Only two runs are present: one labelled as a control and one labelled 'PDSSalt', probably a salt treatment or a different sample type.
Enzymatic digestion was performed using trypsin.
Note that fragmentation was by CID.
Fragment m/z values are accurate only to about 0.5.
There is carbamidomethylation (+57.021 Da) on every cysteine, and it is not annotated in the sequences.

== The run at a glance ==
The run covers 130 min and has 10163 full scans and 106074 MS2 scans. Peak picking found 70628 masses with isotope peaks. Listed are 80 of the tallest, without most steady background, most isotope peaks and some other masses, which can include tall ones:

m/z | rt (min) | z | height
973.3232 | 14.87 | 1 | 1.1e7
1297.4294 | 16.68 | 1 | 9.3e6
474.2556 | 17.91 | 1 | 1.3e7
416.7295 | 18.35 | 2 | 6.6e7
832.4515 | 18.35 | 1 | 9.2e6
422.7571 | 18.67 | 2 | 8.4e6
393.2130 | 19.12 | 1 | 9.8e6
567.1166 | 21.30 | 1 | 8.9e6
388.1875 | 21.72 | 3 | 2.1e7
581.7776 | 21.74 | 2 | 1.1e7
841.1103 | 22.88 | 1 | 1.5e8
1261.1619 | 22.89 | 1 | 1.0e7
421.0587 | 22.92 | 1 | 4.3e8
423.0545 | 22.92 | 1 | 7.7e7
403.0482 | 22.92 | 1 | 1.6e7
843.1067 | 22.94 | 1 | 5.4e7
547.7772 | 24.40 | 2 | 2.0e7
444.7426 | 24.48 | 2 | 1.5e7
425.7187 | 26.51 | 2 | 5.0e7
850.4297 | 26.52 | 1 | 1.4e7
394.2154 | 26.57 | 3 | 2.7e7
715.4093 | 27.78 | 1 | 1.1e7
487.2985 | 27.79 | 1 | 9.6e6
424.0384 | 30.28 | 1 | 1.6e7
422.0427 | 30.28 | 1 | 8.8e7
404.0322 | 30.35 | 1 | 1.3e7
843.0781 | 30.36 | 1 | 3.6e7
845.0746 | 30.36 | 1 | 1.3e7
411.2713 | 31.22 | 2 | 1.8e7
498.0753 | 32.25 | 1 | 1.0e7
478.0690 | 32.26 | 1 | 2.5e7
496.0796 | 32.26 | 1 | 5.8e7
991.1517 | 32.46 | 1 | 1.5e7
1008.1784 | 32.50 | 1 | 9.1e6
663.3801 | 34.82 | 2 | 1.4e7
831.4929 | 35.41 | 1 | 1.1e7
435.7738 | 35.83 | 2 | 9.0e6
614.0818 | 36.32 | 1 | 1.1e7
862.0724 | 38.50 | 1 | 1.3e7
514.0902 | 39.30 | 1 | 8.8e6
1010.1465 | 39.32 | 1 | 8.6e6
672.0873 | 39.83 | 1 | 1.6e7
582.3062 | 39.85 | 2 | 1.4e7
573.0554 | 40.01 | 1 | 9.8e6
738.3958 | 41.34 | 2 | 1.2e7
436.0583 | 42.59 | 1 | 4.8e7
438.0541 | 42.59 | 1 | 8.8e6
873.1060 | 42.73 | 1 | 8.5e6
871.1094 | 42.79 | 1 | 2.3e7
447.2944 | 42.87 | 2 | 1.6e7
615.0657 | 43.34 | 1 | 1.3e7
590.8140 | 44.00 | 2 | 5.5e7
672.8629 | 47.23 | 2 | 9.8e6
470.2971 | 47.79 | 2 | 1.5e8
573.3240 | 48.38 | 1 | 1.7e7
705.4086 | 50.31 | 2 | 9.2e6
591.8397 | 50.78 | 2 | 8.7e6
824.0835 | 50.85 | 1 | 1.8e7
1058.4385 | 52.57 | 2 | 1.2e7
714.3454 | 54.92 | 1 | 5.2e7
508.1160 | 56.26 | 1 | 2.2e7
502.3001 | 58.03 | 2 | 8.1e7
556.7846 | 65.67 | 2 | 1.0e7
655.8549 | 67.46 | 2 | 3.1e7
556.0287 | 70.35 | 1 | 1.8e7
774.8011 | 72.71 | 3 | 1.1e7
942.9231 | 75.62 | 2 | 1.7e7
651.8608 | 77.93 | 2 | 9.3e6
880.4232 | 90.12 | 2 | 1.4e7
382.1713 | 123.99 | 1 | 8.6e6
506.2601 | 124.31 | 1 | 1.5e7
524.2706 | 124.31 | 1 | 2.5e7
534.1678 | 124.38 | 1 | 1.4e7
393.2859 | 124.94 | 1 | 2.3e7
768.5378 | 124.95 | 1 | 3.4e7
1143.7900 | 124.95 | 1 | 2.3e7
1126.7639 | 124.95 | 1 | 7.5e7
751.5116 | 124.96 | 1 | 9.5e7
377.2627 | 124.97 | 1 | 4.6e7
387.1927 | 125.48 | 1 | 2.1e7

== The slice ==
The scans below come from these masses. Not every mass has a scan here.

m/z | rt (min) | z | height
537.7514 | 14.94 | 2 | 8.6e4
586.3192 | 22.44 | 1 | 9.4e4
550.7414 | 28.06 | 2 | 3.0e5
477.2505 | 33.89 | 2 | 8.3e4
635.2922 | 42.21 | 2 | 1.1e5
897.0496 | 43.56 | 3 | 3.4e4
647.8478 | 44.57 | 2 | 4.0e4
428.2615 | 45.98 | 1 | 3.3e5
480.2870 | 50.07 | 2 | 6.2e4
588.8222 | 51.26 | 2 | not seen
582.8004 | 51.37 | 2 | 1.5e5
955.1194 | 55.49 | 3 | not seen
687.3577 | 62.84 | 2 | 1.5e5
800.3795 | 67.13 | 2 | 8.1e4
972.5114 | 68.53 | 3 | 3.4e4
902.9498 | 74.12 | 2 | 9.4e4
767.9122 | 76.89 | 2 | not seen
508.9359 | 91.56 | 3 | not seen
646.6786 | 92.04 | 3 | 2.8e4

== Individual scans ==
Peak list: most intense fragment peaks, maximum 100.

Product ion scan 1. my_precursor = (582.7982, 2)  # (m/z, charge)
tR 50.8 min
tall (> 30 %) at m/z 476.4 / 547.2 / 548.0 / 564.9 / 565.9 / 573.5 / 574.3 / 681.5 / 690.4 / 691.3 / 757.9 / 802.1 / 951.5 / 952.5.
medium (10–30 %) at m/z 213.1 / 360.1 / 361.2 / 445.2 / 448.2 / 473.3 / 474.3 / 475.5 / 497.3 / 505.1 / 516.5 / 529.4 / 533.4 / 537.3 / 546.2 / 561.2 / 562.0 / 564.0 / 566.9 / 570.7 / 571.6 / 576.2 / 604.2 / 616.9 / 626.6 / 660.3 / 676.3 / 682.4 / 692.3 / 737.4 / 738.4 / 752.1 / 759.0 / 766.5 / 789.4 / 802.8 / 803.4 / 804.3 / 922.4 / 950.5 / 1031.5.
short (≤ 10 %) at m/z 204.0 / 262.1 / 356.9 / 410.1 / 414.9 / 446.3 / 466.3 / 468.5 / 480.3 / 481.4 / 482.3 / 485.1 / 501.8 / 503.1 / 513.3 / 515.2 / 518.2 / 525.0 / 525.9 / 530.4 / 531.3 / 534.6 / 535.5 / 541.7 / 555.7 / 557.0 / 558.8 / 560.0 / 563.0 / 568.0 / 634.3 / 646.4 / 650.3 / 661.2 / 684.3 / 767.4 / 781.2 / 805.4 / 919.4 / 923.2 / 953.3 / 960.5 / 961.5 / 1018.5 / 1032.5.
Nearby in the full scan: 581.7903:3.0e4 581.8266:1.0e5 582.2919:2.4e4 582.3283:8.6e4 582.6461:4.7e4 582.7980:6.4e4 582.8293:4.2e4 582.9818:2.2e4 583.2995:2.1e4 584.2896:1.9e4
Interpretation: DPYEVLSVSR, fairly confident, 90%
Assignments:
213.1  b2
262.1  y2
448.2  y4
505.1  b4
561.2  y5
573.5  prec-H2O^2
604.2  b5
660.3  y6
789.4  y7
952.5  y8
953.3  y8 13C

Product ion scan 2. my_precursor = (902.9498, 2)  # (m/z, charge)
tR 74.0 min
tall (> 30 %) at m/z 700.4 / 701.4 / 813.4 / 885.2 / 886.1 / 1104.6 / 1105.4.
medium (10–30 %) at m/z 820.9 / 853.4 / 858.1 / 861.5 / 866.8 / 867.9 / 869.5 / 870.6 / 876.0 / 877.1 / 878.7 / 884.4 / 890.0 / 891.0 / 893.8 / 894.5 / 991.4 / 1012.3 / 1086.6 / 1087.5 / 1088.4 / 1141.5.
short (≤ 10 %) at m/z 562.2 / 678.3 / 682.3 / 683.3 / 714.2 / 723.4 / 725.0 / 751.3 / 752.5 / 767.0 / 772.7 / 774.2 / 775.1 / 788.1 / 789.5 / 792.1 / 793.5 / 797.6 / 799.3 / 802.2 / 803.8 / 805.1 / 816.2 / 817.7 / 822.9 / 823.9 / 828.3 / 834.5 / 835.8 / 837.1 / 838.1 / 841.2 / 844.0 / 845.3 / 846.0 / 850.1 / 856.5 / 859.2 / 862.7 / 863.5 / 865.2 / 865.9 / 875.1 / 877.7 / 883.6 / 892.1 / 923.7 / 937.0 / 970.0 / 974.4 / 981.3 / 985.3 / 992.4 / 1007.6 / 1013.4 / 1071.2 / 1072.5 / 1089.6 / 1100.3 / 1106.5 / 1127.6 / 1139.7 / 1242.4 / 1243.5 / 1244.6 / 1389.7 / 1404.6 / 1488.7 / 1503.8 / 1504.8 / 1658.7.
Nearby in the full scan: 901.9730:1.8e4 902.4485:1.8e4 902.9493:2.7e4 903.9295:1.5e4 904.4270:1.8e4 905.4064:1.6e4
Interpretation: NWNFTEQALPDDLIK with an M+1 precursor, confident, 99%
Assignments:
562.2  b4
682.3  y6-H2O
683.3  y6-NH3
700.4  y6
701.4  y6 13C
774.2  b6-H2O
813.4  y7
884.4  y8
974.4  b8-NH3
991.4  b8
992.4  b8 13C
1086.6  b9-H2O
1087.5  b9-NH3
1088.4  b9-NH3 13C
1104.6  b9
1105.4  b9 13C
1141.5  y10
1242.4  y11
1243.5  y11 13C
1389.7  y12
1503.8  y13
1504.8  y13 13C

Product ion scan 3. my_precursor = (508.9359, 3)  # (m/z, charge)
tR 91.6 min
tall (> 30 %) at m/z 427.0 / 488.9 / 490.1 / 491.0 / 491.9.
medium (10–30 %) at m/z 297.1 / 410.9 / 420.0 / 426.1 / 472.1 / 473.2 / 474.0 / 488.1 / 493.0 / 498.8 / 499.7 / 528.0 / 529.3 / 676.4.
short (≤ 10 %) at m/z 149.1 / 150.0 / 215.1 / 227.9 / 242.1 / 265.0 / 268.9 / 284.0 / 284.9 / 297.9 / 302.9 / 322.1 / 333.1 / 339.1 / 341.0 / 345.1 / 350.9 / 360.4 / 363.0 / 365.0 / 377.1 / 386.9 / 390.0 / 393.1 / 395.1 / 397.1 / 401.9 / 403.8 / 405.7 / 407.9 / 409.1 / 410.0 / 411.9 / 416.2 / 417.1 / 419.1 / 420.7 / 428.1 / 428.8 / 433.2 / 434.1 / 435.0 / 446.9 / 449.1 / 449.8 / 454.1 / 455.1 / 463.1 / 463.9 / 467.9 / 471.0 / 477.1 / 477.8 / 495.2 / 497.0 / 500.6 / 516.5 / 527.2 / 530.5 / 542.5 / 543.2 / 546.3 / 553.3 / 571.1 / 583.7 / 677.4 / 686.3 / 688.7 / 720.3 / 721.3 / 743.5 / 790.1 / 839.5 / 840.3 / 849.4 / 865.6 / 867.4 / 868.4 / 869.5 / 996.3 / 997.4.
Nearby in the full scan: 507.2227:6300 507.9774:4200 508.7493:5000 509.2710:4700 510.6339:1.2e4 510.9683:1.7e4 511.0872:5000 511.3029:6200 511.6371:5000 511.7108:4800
Interpretation: ENDIVDYFIAVVK, fairly confident, 90%
Assignments:
416.2  y4
472.1  b4
477.8  y8^2
498.8  b8^2
527.2  y9^2
529.3  y5
530.5  y5 13C
676.4  y6
677.4  y6 13C
686.3  b6
839.5  y7
849.4  b7
996.3  b8

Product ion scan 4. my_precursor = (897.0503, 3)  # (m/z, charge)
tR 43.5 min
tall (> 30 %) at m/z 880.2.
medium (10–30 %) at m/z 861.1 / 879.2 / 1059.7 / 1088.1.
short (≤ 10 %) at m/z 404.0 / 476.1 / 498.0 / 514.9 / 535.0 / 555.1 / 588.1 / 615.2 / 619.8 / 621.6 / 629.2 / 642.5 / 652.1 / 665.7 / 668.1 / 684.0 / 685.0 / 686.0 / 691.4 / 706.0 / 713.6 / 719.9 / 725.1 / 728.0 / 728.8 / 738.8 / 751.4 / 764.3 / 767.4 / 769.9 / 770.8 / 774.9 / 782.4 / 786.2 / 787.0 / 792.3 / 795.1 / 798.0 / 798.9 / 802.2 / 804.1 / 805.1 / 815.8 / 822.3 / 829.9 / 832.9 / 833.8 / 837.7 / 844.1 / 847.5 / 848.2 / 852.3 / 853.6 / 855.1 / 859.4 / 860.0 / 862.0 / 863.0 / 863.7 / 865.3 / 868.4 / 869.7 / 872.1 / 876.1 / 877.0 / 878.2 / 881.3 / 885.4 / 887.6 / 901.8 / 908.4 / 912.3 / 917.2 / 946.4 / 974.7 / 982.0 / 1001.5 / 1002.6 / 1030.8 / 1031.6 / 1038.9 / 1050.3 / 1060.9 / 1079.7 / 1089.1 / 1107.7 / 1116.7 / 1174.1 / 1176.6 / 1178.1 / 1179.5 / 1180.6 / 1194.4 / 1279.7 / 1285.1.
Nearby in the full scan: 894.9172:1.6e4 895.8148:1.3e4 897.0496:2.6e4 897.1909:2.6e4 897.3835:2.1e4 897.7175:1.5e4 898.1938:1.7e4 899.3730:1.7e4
Interpretation: [+42.0106]-ADDNGGGGGDDYVSEAVRPEGDTHTR, confident, 99%
Assignments:
535.0  y9^2
728.0  y13^2
853.6  y25-H2O^3
880.2  b18-H2O^2
912.3  y8
1059.7  y20^2
1088.1  y21^2
1116.7  y22^2

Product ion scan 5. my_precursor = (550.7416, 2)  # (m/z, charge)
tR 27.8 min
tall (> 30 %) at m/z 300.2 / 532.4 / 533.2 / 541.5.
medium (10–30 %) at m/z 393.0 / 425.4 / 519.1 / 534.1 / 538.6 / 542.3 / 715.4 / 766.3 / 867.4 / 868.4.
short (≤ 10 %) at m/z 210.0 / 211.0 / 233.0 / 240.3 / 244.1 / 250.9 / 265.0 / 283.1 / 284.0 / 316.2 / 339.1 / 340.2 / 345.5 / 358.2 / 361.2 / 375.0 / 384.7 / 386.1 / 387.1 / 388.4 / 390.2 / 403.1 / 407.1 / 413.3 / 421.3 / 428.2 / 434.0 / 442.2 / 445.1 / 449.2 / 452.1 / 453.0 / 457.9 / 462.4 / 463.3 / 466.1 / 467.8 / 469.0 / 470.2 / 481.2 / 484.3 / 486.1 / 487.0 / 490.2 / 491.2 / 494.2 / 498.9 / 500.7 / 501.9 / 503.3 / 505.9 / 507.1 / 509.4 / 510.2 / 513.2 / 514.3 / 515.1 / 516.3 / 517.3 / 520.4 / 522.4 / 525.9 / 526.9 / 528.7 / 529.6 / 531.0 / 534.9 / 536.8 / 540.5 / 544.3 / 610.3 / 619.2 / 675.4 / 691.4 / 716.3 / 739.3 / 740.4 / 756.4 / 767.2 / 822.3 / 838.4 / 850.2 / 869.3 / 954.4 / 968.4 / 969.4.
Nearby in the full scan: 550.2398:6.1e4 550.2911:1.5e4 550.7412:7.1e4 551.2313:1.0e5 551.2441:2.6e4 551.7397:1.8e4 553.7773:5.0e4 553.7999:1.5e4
Interpretation: MTTFEEGER with an M+1 precursor, confident, 98%
Assignments:
233.0  b2
316.2  b3-H2O
361.2  y3
425.4  y7-H2O^2
481.2  b4
490.2  y4
541.5  prec-H2O^2
610.3  b5
619.2  y5
739.3  b6
766.3  y6
767.2  y6 13C
867.4  y7
968.4  y8
969.4  y8 13C

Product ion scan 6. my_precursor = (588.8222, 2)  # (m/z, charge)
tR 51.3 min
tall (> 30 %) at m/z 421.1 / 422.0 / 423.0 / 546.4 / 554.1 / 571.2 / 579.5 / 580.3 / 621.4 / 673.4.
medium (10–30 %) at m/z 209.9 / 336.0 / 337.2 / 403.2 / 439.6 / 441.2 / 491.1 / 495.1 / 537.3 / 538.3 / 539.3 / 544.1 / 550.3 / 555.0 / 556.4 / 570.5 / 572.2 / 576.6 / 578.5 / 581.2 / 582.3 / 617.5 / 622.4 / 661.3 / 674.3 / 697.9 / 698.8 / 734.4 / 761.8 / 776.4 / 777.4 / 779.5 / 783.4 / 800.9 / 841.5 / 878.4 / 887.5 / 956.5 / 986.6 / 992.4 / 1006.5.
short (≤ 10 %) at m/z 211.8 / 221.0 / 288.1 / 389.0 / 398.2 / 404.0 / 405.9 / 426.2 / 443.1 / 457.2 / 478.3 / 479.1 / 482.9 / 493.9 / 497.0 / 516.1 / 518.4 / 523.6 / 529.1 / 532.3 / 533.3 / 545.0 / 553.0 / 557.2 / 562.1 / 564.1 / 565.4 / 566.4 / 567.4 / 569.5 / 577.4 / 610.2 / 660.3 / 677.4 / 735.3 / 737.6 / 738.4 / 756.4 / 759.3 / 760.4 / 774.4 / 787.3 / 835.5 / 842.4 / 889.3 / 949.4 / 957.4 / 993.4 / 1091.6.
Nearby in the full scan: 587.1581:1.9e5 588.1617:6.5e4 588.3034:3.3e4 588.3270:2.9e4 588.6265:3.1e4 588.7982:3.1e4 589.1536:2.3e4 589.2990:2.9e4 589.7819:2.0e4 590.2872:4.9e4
Interpretation: VAGNTIAFLDR, confident, 99%
Assignments:
403.2  y3
426.2  b5-NH3
443.1  b5
532.3  y4-H2O
538.3  b6-H2O
539.3  b6-NH3 or y10^2
550.3  y4
556.4  b6
579.5  prec-H2O^2
610.2  b7-NH3
621.4  y5
622.4  y5 13C
734.4  y6
735.3  y6 13C
756.4  b8-H2O
774.4  b8
835.5  y7
887.5  b9
949.4  y8
1006.5  y9

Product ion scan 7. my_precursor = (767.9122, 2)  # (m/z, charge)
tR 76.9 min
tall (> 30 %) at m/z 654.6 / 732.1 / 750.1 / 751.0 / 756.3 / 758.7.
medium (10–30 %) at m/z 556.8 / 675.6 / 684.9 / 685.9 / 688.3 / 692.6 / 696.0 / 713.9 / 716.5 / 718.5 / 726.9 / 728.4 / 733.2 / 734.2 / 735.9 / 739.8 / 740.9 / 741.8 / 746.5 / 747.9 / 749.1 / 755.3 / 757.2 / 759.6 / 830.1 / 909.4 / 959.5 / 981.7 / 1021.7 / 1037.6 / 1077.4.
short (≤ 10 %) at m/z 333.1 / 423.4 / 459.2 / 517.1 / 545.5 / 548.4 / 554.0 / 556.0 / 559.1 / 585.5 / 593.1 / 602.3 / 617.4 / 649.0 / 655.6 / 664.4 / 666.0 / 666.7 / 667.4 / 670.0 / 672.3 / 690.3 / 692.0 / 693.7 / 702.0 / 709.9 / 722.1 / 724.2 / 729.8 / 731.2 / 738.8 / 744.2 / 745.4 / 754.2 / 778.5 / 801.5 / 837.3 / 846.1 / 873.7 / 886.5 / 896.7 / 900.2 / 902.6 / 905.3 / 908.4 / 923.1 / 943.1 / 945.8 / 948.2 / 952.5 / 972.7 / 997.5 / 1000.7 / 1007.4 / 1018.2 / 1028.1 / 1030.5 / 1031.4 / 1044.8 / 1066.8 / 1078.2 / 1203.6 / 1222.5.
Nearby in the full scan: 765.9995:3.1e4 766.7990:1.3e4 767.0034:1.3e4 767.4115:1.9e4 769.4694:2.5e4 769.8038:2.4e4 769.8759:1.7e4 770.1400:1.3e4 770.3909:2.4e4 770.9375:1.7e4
Interpretation: LENFASALELIGEK with an M+1 precursor, doubtful, 30%
Assignments:
333.1  y3
688.3  y6
758.7  prec-H2O^2
801.5  y7
959.5  y9
1030.5  y10

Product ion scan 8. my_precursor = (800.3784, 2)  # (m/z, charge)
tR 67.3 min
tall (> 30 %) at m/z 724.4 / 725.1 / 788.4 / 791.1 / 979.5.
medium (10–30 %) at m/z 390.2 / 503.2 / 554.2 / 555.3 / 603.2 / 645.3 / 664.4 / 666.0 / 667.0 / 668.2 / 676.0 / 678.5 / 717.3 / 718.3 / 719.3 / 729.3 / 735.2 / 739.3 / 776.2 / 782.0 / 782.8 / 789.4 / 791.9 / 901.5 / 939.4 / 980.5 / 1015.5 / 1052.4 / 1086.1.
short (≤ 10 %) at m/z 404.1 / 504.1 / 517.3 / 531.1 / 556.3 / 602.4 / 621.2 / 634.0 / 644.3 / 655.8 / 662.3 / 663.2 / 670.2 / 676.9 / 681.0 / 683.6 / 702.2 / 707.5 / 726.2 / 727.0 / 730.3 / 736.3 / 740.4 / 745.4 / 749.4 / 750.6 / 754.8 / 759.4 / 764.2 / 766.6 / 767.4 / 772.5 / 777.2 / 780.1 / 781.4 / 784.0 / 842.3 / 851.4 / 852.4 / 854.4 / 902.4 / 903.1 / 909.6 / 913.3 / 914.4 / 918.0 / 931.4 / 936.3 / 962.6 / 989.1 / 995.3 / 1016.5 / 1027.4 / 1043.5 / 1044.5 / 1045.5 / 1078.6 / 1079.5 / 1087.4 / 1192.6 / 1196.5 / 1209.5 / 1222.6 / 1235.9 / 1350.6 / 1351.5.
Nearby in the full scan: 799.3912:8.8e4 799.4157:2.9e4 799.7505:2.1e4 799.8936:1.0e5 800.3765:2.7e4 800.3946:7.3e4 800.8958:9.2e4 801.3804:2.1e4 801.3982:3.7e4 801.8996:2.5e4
Interpretation: EDYNVDEAFLSVAK, fairly confident, 95%
Assignments:
390.2  b3-H2O
404.1  y4
517.3  y5
603.2  b5-H2O
621.2  b5
664.4  y6
678.5  y12^2
718.3  b6-H2O or y7-NH3
791.1  prec-H2O^2
936.3  b8
962.6  y9-NH3
979.5  y9
980.5  y9 13C
1078.6  y10
1192.6  y11
1196.5  b10

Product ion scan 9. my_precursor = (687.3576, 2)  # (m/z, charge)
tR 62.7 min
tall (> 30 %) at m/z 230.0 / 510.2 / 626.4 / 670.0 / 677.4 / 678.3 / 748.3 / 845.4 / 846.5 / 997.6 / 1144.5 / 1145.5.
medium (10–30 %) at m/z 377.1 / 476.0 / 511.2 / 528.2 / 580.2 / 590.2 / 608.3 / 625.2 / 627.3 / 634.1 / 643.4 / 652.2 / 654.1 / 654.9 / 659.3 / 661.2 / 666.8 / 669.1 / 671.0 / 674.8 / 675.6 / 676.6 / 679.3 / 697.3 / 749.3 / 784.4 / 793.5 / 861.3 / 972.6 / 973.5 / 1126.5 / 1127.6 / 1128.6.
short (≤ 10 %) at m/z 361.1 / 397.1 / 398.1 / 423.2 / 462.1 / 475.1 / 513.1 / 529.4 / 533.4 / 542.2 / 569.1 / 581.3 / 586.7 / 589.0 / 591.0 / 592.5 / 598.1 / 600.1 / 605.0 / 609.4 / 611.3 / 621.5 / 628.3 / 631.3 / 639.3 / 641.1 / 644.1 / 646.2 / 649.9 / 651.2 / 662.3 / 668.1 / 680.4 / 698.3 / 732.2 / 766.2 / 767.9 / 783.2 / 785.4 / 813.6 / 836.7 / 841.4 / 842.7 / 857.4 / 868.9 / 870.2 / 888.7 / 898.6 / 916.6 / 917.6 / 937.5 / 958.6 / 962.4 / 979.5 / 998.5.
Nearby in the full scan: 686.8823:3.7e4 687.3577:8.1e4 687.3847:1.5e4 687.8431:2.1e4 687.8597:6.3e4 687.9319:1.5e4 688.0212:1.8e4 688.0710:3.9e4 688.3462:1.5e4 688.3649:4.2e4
Interpretation: LLGGATIASGGVM[+15.9949]PN, confident, 99%
Assignments:
230.0  y2
377.1  y3
590.2  y6
608.3  b7-H2O
626.4  b7
627.3  b7 13C
677.4  y7
678.3  prec-H2O^2
697.3  b8
698.3  b8 13C
748.3  y8
749.3  y8 13C
784.4  b9
785.4  b9 13C
841.4  b10
861.3  y9
898.6  b11
962.4  y10
979.5  b12-H2O
997.6  b12
998.5  b12 13C
1144.5  b13
1145.5  b13 13C

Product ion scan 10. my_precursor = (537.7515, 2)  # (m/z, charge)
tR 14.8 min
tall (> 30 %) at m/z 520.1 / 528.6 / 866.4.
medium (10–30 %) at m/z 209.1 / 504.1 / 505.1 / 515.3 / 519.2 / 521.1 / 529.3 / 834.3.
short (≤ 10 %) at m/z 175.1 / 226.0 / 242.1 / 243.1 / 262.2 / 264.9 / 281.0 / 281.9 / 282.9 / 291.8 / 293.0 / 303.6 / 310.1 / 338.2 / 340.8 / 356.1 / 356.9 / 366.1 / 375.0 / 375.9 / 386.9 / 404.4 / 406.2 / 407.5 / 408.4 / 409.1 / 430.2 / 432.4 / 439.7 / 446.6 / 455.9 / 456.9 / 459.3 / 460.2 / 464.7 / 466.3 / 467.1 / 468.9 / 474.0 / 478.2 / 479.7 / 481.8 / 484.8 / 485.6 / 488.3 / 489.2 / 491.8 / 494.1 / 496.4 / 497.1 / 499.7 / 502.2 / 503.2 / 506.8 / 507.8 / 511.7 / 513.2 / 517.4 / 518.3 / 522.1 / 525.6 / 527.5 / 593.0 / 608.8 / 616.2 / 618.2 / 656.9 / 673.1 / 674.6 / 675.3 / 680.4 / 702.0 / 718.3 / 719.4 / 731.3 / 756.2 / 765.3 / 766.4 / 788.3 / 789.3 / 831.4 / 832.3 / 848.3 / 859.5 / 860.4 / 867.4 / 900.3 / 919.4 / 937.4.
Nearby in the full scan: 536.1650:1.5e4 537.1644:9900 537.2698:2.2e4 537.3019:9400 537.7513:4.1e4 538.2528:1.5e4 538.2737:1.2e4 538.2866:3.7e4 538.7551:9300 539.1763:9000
Interpretation: HATFENAER, confident, 99%
Assignments:
175.1  y1
209.1  b2
310.1  b3
528.6  prec-H2O^2
765.3  y6
766.4  y6 13C
848.3  y7-H2O
866.4  y7
867.4  y7 13C
900.3  b8
937.4  y8

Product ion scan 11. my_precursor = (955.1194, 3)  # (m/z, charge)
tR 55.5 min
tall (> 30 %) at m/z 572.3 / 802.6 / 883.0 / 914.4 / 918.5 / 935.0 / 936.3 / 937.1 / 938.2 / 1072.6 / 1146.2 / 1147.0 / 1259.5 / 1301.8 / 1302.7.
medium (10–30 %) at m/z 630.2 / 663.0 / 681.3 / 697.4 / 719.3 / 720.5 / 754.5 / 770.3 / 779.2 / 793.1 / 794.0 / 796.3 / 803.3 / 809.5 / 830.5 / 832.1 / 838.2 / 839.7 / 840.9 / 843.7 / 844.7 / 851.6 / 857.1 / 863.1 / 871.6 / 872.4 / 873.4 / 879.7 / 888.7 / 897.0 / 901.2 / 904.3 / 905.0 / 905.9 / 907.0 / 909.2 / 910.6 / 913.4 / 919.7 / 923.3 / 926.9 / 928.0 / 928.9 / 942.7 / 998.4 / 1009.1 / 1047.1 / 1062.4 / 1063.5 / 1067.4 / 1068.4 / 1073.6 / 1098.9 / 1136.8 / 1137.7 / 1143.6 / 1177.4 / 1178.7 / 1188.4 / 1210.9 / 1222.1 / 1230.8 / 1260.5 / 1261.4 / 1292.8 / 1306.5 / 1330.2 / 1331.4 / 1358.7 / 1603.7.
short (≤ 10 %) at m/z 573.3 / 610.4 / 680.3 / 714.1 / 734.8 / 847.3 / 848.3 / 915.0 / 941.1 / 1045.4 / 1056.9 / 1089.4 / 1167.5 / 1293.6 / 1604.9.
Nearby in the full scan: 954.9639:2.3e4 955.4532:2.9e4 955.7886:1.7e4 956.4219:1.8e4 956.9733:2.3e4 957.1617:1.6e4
Interpretation: GGFGGGYQHGQAAAPSIEDQSQFPTLGGK with an M+1 precursor, confident, 99%
Assignments:
572.3  y6
573.3  y6 13C
630.2  b14^2
719.3  y7
720.5  y7 13C
802.6  y15^2
847.3  y8
873.4  y17^2
909.2  y18^2
1045.4  y10-NH3
1072.6  b22^2
1089.4  a12
1146.2  b23^2
1188.4  b13
1259.5  b14
1260.5  b14 13C
1301.8  b26^2
1330.2  b27^2
1358.7  b28^2
1603.7  y15
1604.9  y15 13C

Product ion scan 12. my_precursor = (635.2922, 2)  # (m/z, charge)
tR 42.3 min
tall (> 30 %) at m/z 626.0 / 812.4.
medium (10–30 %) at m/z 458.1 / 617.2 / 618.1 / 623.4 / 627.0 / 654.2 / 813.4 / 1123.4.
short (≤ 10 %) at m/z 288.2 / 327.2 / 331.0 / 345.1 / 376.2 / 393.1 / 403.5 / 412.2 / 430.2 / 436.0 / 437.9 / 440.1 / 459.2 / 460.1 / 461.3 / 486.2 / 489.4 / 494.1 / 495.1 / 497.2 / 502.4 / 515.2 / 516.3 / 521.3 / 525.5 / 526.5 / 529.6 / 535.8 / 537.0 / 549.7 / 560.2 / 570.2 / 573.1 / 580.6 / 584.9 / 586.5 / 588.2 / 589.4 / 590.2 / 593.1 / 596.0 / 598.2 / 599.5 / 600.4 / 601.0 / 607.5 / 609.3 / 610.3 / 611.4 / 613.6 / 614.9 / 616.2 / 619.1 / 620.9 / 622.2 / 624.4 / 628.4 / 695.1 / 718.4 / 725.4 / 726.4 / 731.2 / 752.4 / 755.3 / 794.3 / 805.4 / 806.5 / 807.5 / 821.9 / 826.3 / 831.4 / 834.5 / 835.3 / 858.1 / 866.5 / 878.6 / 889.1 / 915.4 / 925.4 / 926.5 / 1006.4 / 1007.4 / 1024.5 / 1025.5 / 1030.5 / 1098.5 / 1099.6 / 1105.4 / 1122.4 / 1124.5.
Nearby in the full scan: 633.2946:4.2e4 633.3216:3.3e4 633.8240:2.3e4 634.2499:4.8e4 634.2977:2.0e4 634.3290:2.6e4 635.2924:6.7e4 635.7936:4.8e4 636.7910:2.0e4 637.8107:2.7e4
Interpretation: GGDDLGTCTFVK, confident, 99%
Assignments:
345.1  b4
376.2  y3-NH3
430.2  a5
440.1  b5-H2O
458.1  b5
459.2  b5 13C
497.2  b6-H2O
515.2  b6
598.2  b7-H2O
616.2  b7
626.0  prec-H2O^2
654.2  y5
755.3  y6
794.3  y7-H2O
812.4  y7
813.4  y7 13C
925.4  y8
926.5  y8 13C
1006.4  b10-H2O
1105.4  b11-H2O
1123.4  b11
1124.5  b11 13C

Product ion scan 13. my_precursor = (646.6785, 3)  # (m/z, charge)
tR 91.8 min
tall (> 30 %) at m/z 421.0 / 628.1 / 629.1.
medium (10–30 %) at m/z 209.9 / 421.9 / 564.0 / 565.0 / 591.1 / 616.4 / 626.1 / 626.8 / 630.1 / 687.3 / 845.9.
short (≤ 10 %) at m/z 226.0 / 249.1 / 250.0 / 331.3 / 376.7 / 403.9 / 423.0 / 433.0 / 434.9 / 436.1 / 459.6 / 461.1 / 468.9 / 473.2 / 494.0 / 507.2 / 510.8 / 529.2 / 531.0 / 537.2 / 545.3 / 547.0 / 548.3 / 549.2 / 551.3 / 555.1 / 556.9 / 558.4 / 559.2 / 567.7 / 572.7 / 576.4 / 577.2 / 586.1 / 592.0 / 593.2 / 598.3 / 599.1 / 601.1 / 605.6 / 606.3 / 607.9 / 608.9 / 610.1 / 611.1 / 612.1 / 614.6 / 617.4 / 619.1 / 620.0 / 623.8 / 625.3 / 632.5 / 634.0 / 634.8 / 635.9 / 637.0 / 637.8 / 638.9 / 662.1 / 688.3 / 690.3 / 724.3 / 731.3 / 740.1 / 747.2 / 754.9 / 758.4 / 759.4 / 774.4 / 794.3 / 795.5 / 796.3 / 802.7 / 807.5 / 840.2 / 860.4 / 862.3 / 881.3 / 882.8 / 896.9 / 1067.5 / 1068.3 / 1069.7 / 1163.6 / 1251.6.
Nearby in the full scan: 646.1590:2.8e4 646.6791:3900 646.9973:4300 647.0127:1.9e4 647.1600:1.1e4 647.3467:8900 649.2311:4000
Interpretation: TFVLDFASEGLAAGVEALK, fairly confident, 90%
Assignments:
559.2  y5
564.0  y12-H2O^2
572.7  y12^2
576.4  b5
591.1  b11^2
616.4  y6
617.4  y6 13C
626.1  b12^2
687.3  y7
688.3  y7 13C
758.4  y8
759.4  y8 13C
794.3  b7
795.5  b7 13C
840.2  b17^2
845.9  y17^2
881.3  b8
1067.5  b10
1068.3  b10 13C

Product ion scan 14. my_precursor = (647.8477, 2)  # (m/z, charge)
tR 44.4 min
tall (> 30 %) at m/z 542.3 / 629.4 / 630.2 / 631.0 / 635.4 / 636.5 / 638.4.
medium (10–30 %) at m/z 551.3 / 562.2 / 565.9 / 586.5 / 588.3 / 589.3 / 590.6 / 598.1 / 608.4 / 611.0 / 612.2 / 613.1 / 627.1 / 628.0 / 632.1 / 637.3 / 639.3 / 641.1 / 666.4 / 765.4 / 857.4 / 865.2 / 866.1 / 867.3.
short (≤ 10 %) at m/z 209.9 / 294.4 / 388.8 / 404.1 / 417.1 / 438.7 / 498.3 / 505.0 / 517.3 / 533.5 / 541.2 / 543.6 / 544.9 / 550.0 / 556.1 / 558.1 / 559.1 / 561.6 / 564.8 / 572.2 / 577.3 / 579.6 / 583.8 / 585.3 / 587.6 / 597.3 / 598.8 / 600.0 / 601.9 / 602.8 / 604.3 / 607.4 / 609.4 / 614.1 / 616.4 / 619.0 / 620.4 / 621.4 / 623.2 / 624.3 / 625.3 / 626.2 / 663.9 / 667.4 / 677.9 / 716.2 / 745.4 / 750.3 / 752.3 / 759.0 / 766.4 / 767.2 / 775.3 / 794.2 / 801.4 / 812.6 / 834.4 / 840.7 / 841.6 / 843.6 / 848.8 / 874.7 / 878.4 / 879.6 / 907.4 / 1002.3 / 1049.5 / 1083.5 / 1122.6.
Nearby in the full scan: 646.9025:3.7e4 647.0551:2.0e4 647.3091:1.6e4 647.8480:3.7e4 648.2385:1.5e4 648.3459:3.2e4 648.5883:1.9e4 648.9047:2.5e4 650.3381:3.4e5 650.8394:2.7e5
Interpretation: TADEIVDYIKK, confident, 98%
Assignments:
417.1  b4
551.3  y4
597.3  y10^2
629.4  b6
638.4  prec-H2O^2
666.4  y5
667.4  y5 13C
765.4  y6
766.4  y6 13C
878.4  y7
907.4  b8
1122.6  y9

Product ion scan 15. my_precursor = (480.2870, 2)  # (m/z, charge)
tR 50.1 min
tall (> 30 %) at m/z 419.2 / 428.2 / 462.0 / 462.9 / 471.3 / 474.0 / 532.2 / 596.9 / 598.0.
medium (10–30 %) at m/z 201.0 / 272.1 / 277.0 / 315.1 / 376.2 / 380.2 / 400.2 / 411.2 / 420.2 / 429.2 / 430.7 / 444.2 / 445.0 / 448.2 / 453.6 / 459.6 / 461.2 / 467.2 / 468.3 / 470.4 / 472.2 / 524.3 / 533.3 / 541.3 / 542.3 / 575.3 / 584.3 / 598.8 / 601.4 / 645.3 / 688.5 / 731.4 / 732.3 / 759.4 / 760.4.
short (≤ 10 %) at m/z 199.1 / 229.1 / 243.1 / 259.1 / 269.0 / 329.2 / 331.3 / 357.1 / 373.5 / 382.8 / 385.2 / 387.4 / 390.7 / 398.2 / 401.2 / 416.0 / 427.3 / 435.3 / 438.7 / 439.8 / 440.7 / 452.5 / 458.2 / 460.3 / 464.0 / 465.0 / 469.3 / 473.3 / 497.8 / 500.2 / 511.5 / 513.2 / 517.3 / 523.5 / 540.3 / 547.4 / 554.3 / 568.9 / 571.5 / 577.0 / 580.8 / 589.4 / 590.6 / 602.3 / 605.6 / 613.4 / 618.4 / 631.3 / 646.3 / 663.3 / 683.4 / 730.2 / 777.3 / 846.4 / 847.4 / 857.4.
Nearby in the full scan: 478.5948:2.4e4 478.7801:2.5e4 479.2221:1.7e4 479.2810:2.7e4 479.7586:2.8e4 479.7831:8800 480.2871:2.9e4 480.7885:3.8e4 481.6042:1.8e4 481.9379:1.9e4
Interpretation: LSNLIFPR, tentative, 50%; LSNIIFPR, tentative, 50%
Assignments, taking the likeliest candidate:
201.0  b2
272.1  y2
315.1  b3
380.2  y6^2
411.2  b4-NH3
419.2  y3
420.2  y3 13C
428.2  b4
429.2  b4 13C
471.3  prec-H2O^2
524.3  b5-NH3
532.2  y4
533.3  y4 13C
541.3  b5
542.3  b5 13C
645.3  y5
646.3  y5 13C
759.4  y6
846.4  y7

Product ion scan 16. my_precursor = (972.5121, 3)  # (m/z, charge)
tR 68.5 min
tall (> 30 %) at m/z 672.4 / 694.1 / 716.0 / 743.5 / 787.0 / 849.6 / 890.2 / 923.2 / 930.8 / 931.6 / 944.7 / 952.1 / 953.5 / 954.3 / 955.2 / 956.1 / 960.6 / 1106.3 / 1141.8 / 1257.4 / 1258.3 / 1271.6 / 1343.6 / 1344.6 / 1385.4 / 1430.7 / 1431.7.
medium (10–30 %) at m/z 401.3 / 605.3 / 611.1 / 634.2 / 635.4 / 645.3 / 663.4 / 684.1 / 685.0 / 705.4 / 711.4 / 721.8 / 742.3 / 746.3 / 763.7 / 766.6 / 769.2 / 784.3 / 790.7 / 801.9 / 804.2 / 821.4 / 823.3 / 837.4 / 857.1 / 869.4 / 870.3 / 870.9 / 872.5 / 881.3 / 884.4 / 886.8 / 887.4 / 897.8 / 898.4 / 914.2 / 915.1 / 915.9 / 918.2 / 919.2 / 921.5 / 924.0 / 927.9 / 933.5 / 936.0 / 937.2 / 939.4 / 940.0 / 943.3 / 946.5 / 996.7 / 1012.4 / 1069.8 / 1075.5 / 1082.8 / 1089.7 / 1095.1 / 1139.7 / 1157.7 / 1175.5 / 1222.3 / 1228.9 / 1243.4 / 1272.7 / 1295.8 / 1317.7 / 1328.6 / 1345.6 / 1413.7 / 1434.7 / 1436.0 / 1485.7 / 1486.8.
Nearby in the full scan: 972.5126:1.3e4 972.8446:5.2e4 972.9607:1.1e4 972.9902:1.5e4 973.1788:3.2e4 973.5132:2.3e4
Interpretation: SFIEKPNCIILAVSPANQDLATSDAIK, confident, 99%
Assignments:
605.3  b5
634.2  y6
672.4  y13^2
694.1  b12^2
705.4  y7
716.0  y14^2
743.5  b13^2
787.0  b14^2
870.9  b16^2
914.2  y18^2
933.5  y9
1089.7  b9
1106.3  b20^2
1141.8  b21^2
1175.5  y11
1328.6  b25^2
1343.6  y13
1344.6  y13 13C
1385.4  b26^2
1430.7  y14
1431.7  y14 13C
1485.7  b13
1486.8  b13 13C

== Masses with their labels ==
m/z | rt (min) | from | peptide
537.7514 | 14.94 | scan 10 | HATFENAER
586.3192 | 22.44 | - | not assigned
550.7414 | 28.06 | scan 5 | MTTFEEGER with an M+1 precursor
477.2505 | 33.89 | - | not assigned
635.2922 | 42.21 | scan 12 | GGDDLGTCTFVK
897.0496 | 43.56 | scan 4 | [+42.0106]-ADDNGGGGGDDYVSEAVRPEGDTHTR
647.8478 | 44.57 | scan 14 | TADEIVDYIKK
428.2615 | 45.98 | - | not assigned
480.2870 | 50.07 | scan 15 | LSNLIFPR (I or L uncertain)
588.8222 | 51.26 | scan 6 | VAGNTIAFLDR
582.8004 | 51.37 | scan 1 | DPYEVLSVSR
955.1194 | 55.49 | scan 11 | GGFGGGYQHGQAAAPSIEDQSQFPTLGGK with an M+1 precursor
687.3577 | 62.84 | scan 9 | LLGGATIASGGVM[+15.9949]PN
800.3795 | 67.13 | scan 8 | EDYNVDEAFLSVAK
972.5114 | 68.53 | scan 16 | SFIEKPNCIILAVSPANQDLATSDAIK
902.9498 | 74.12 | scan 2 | NWNFTEQALPDDLIK with an M+1 precursor
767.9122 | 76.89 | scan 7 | LENFASALELIGEK with an M+1 precursor (only a guess)
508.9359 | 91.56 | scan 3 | ENDIVDYFIAVVK
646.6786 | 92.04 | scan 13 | TFVLDFASEGLAAGVEALK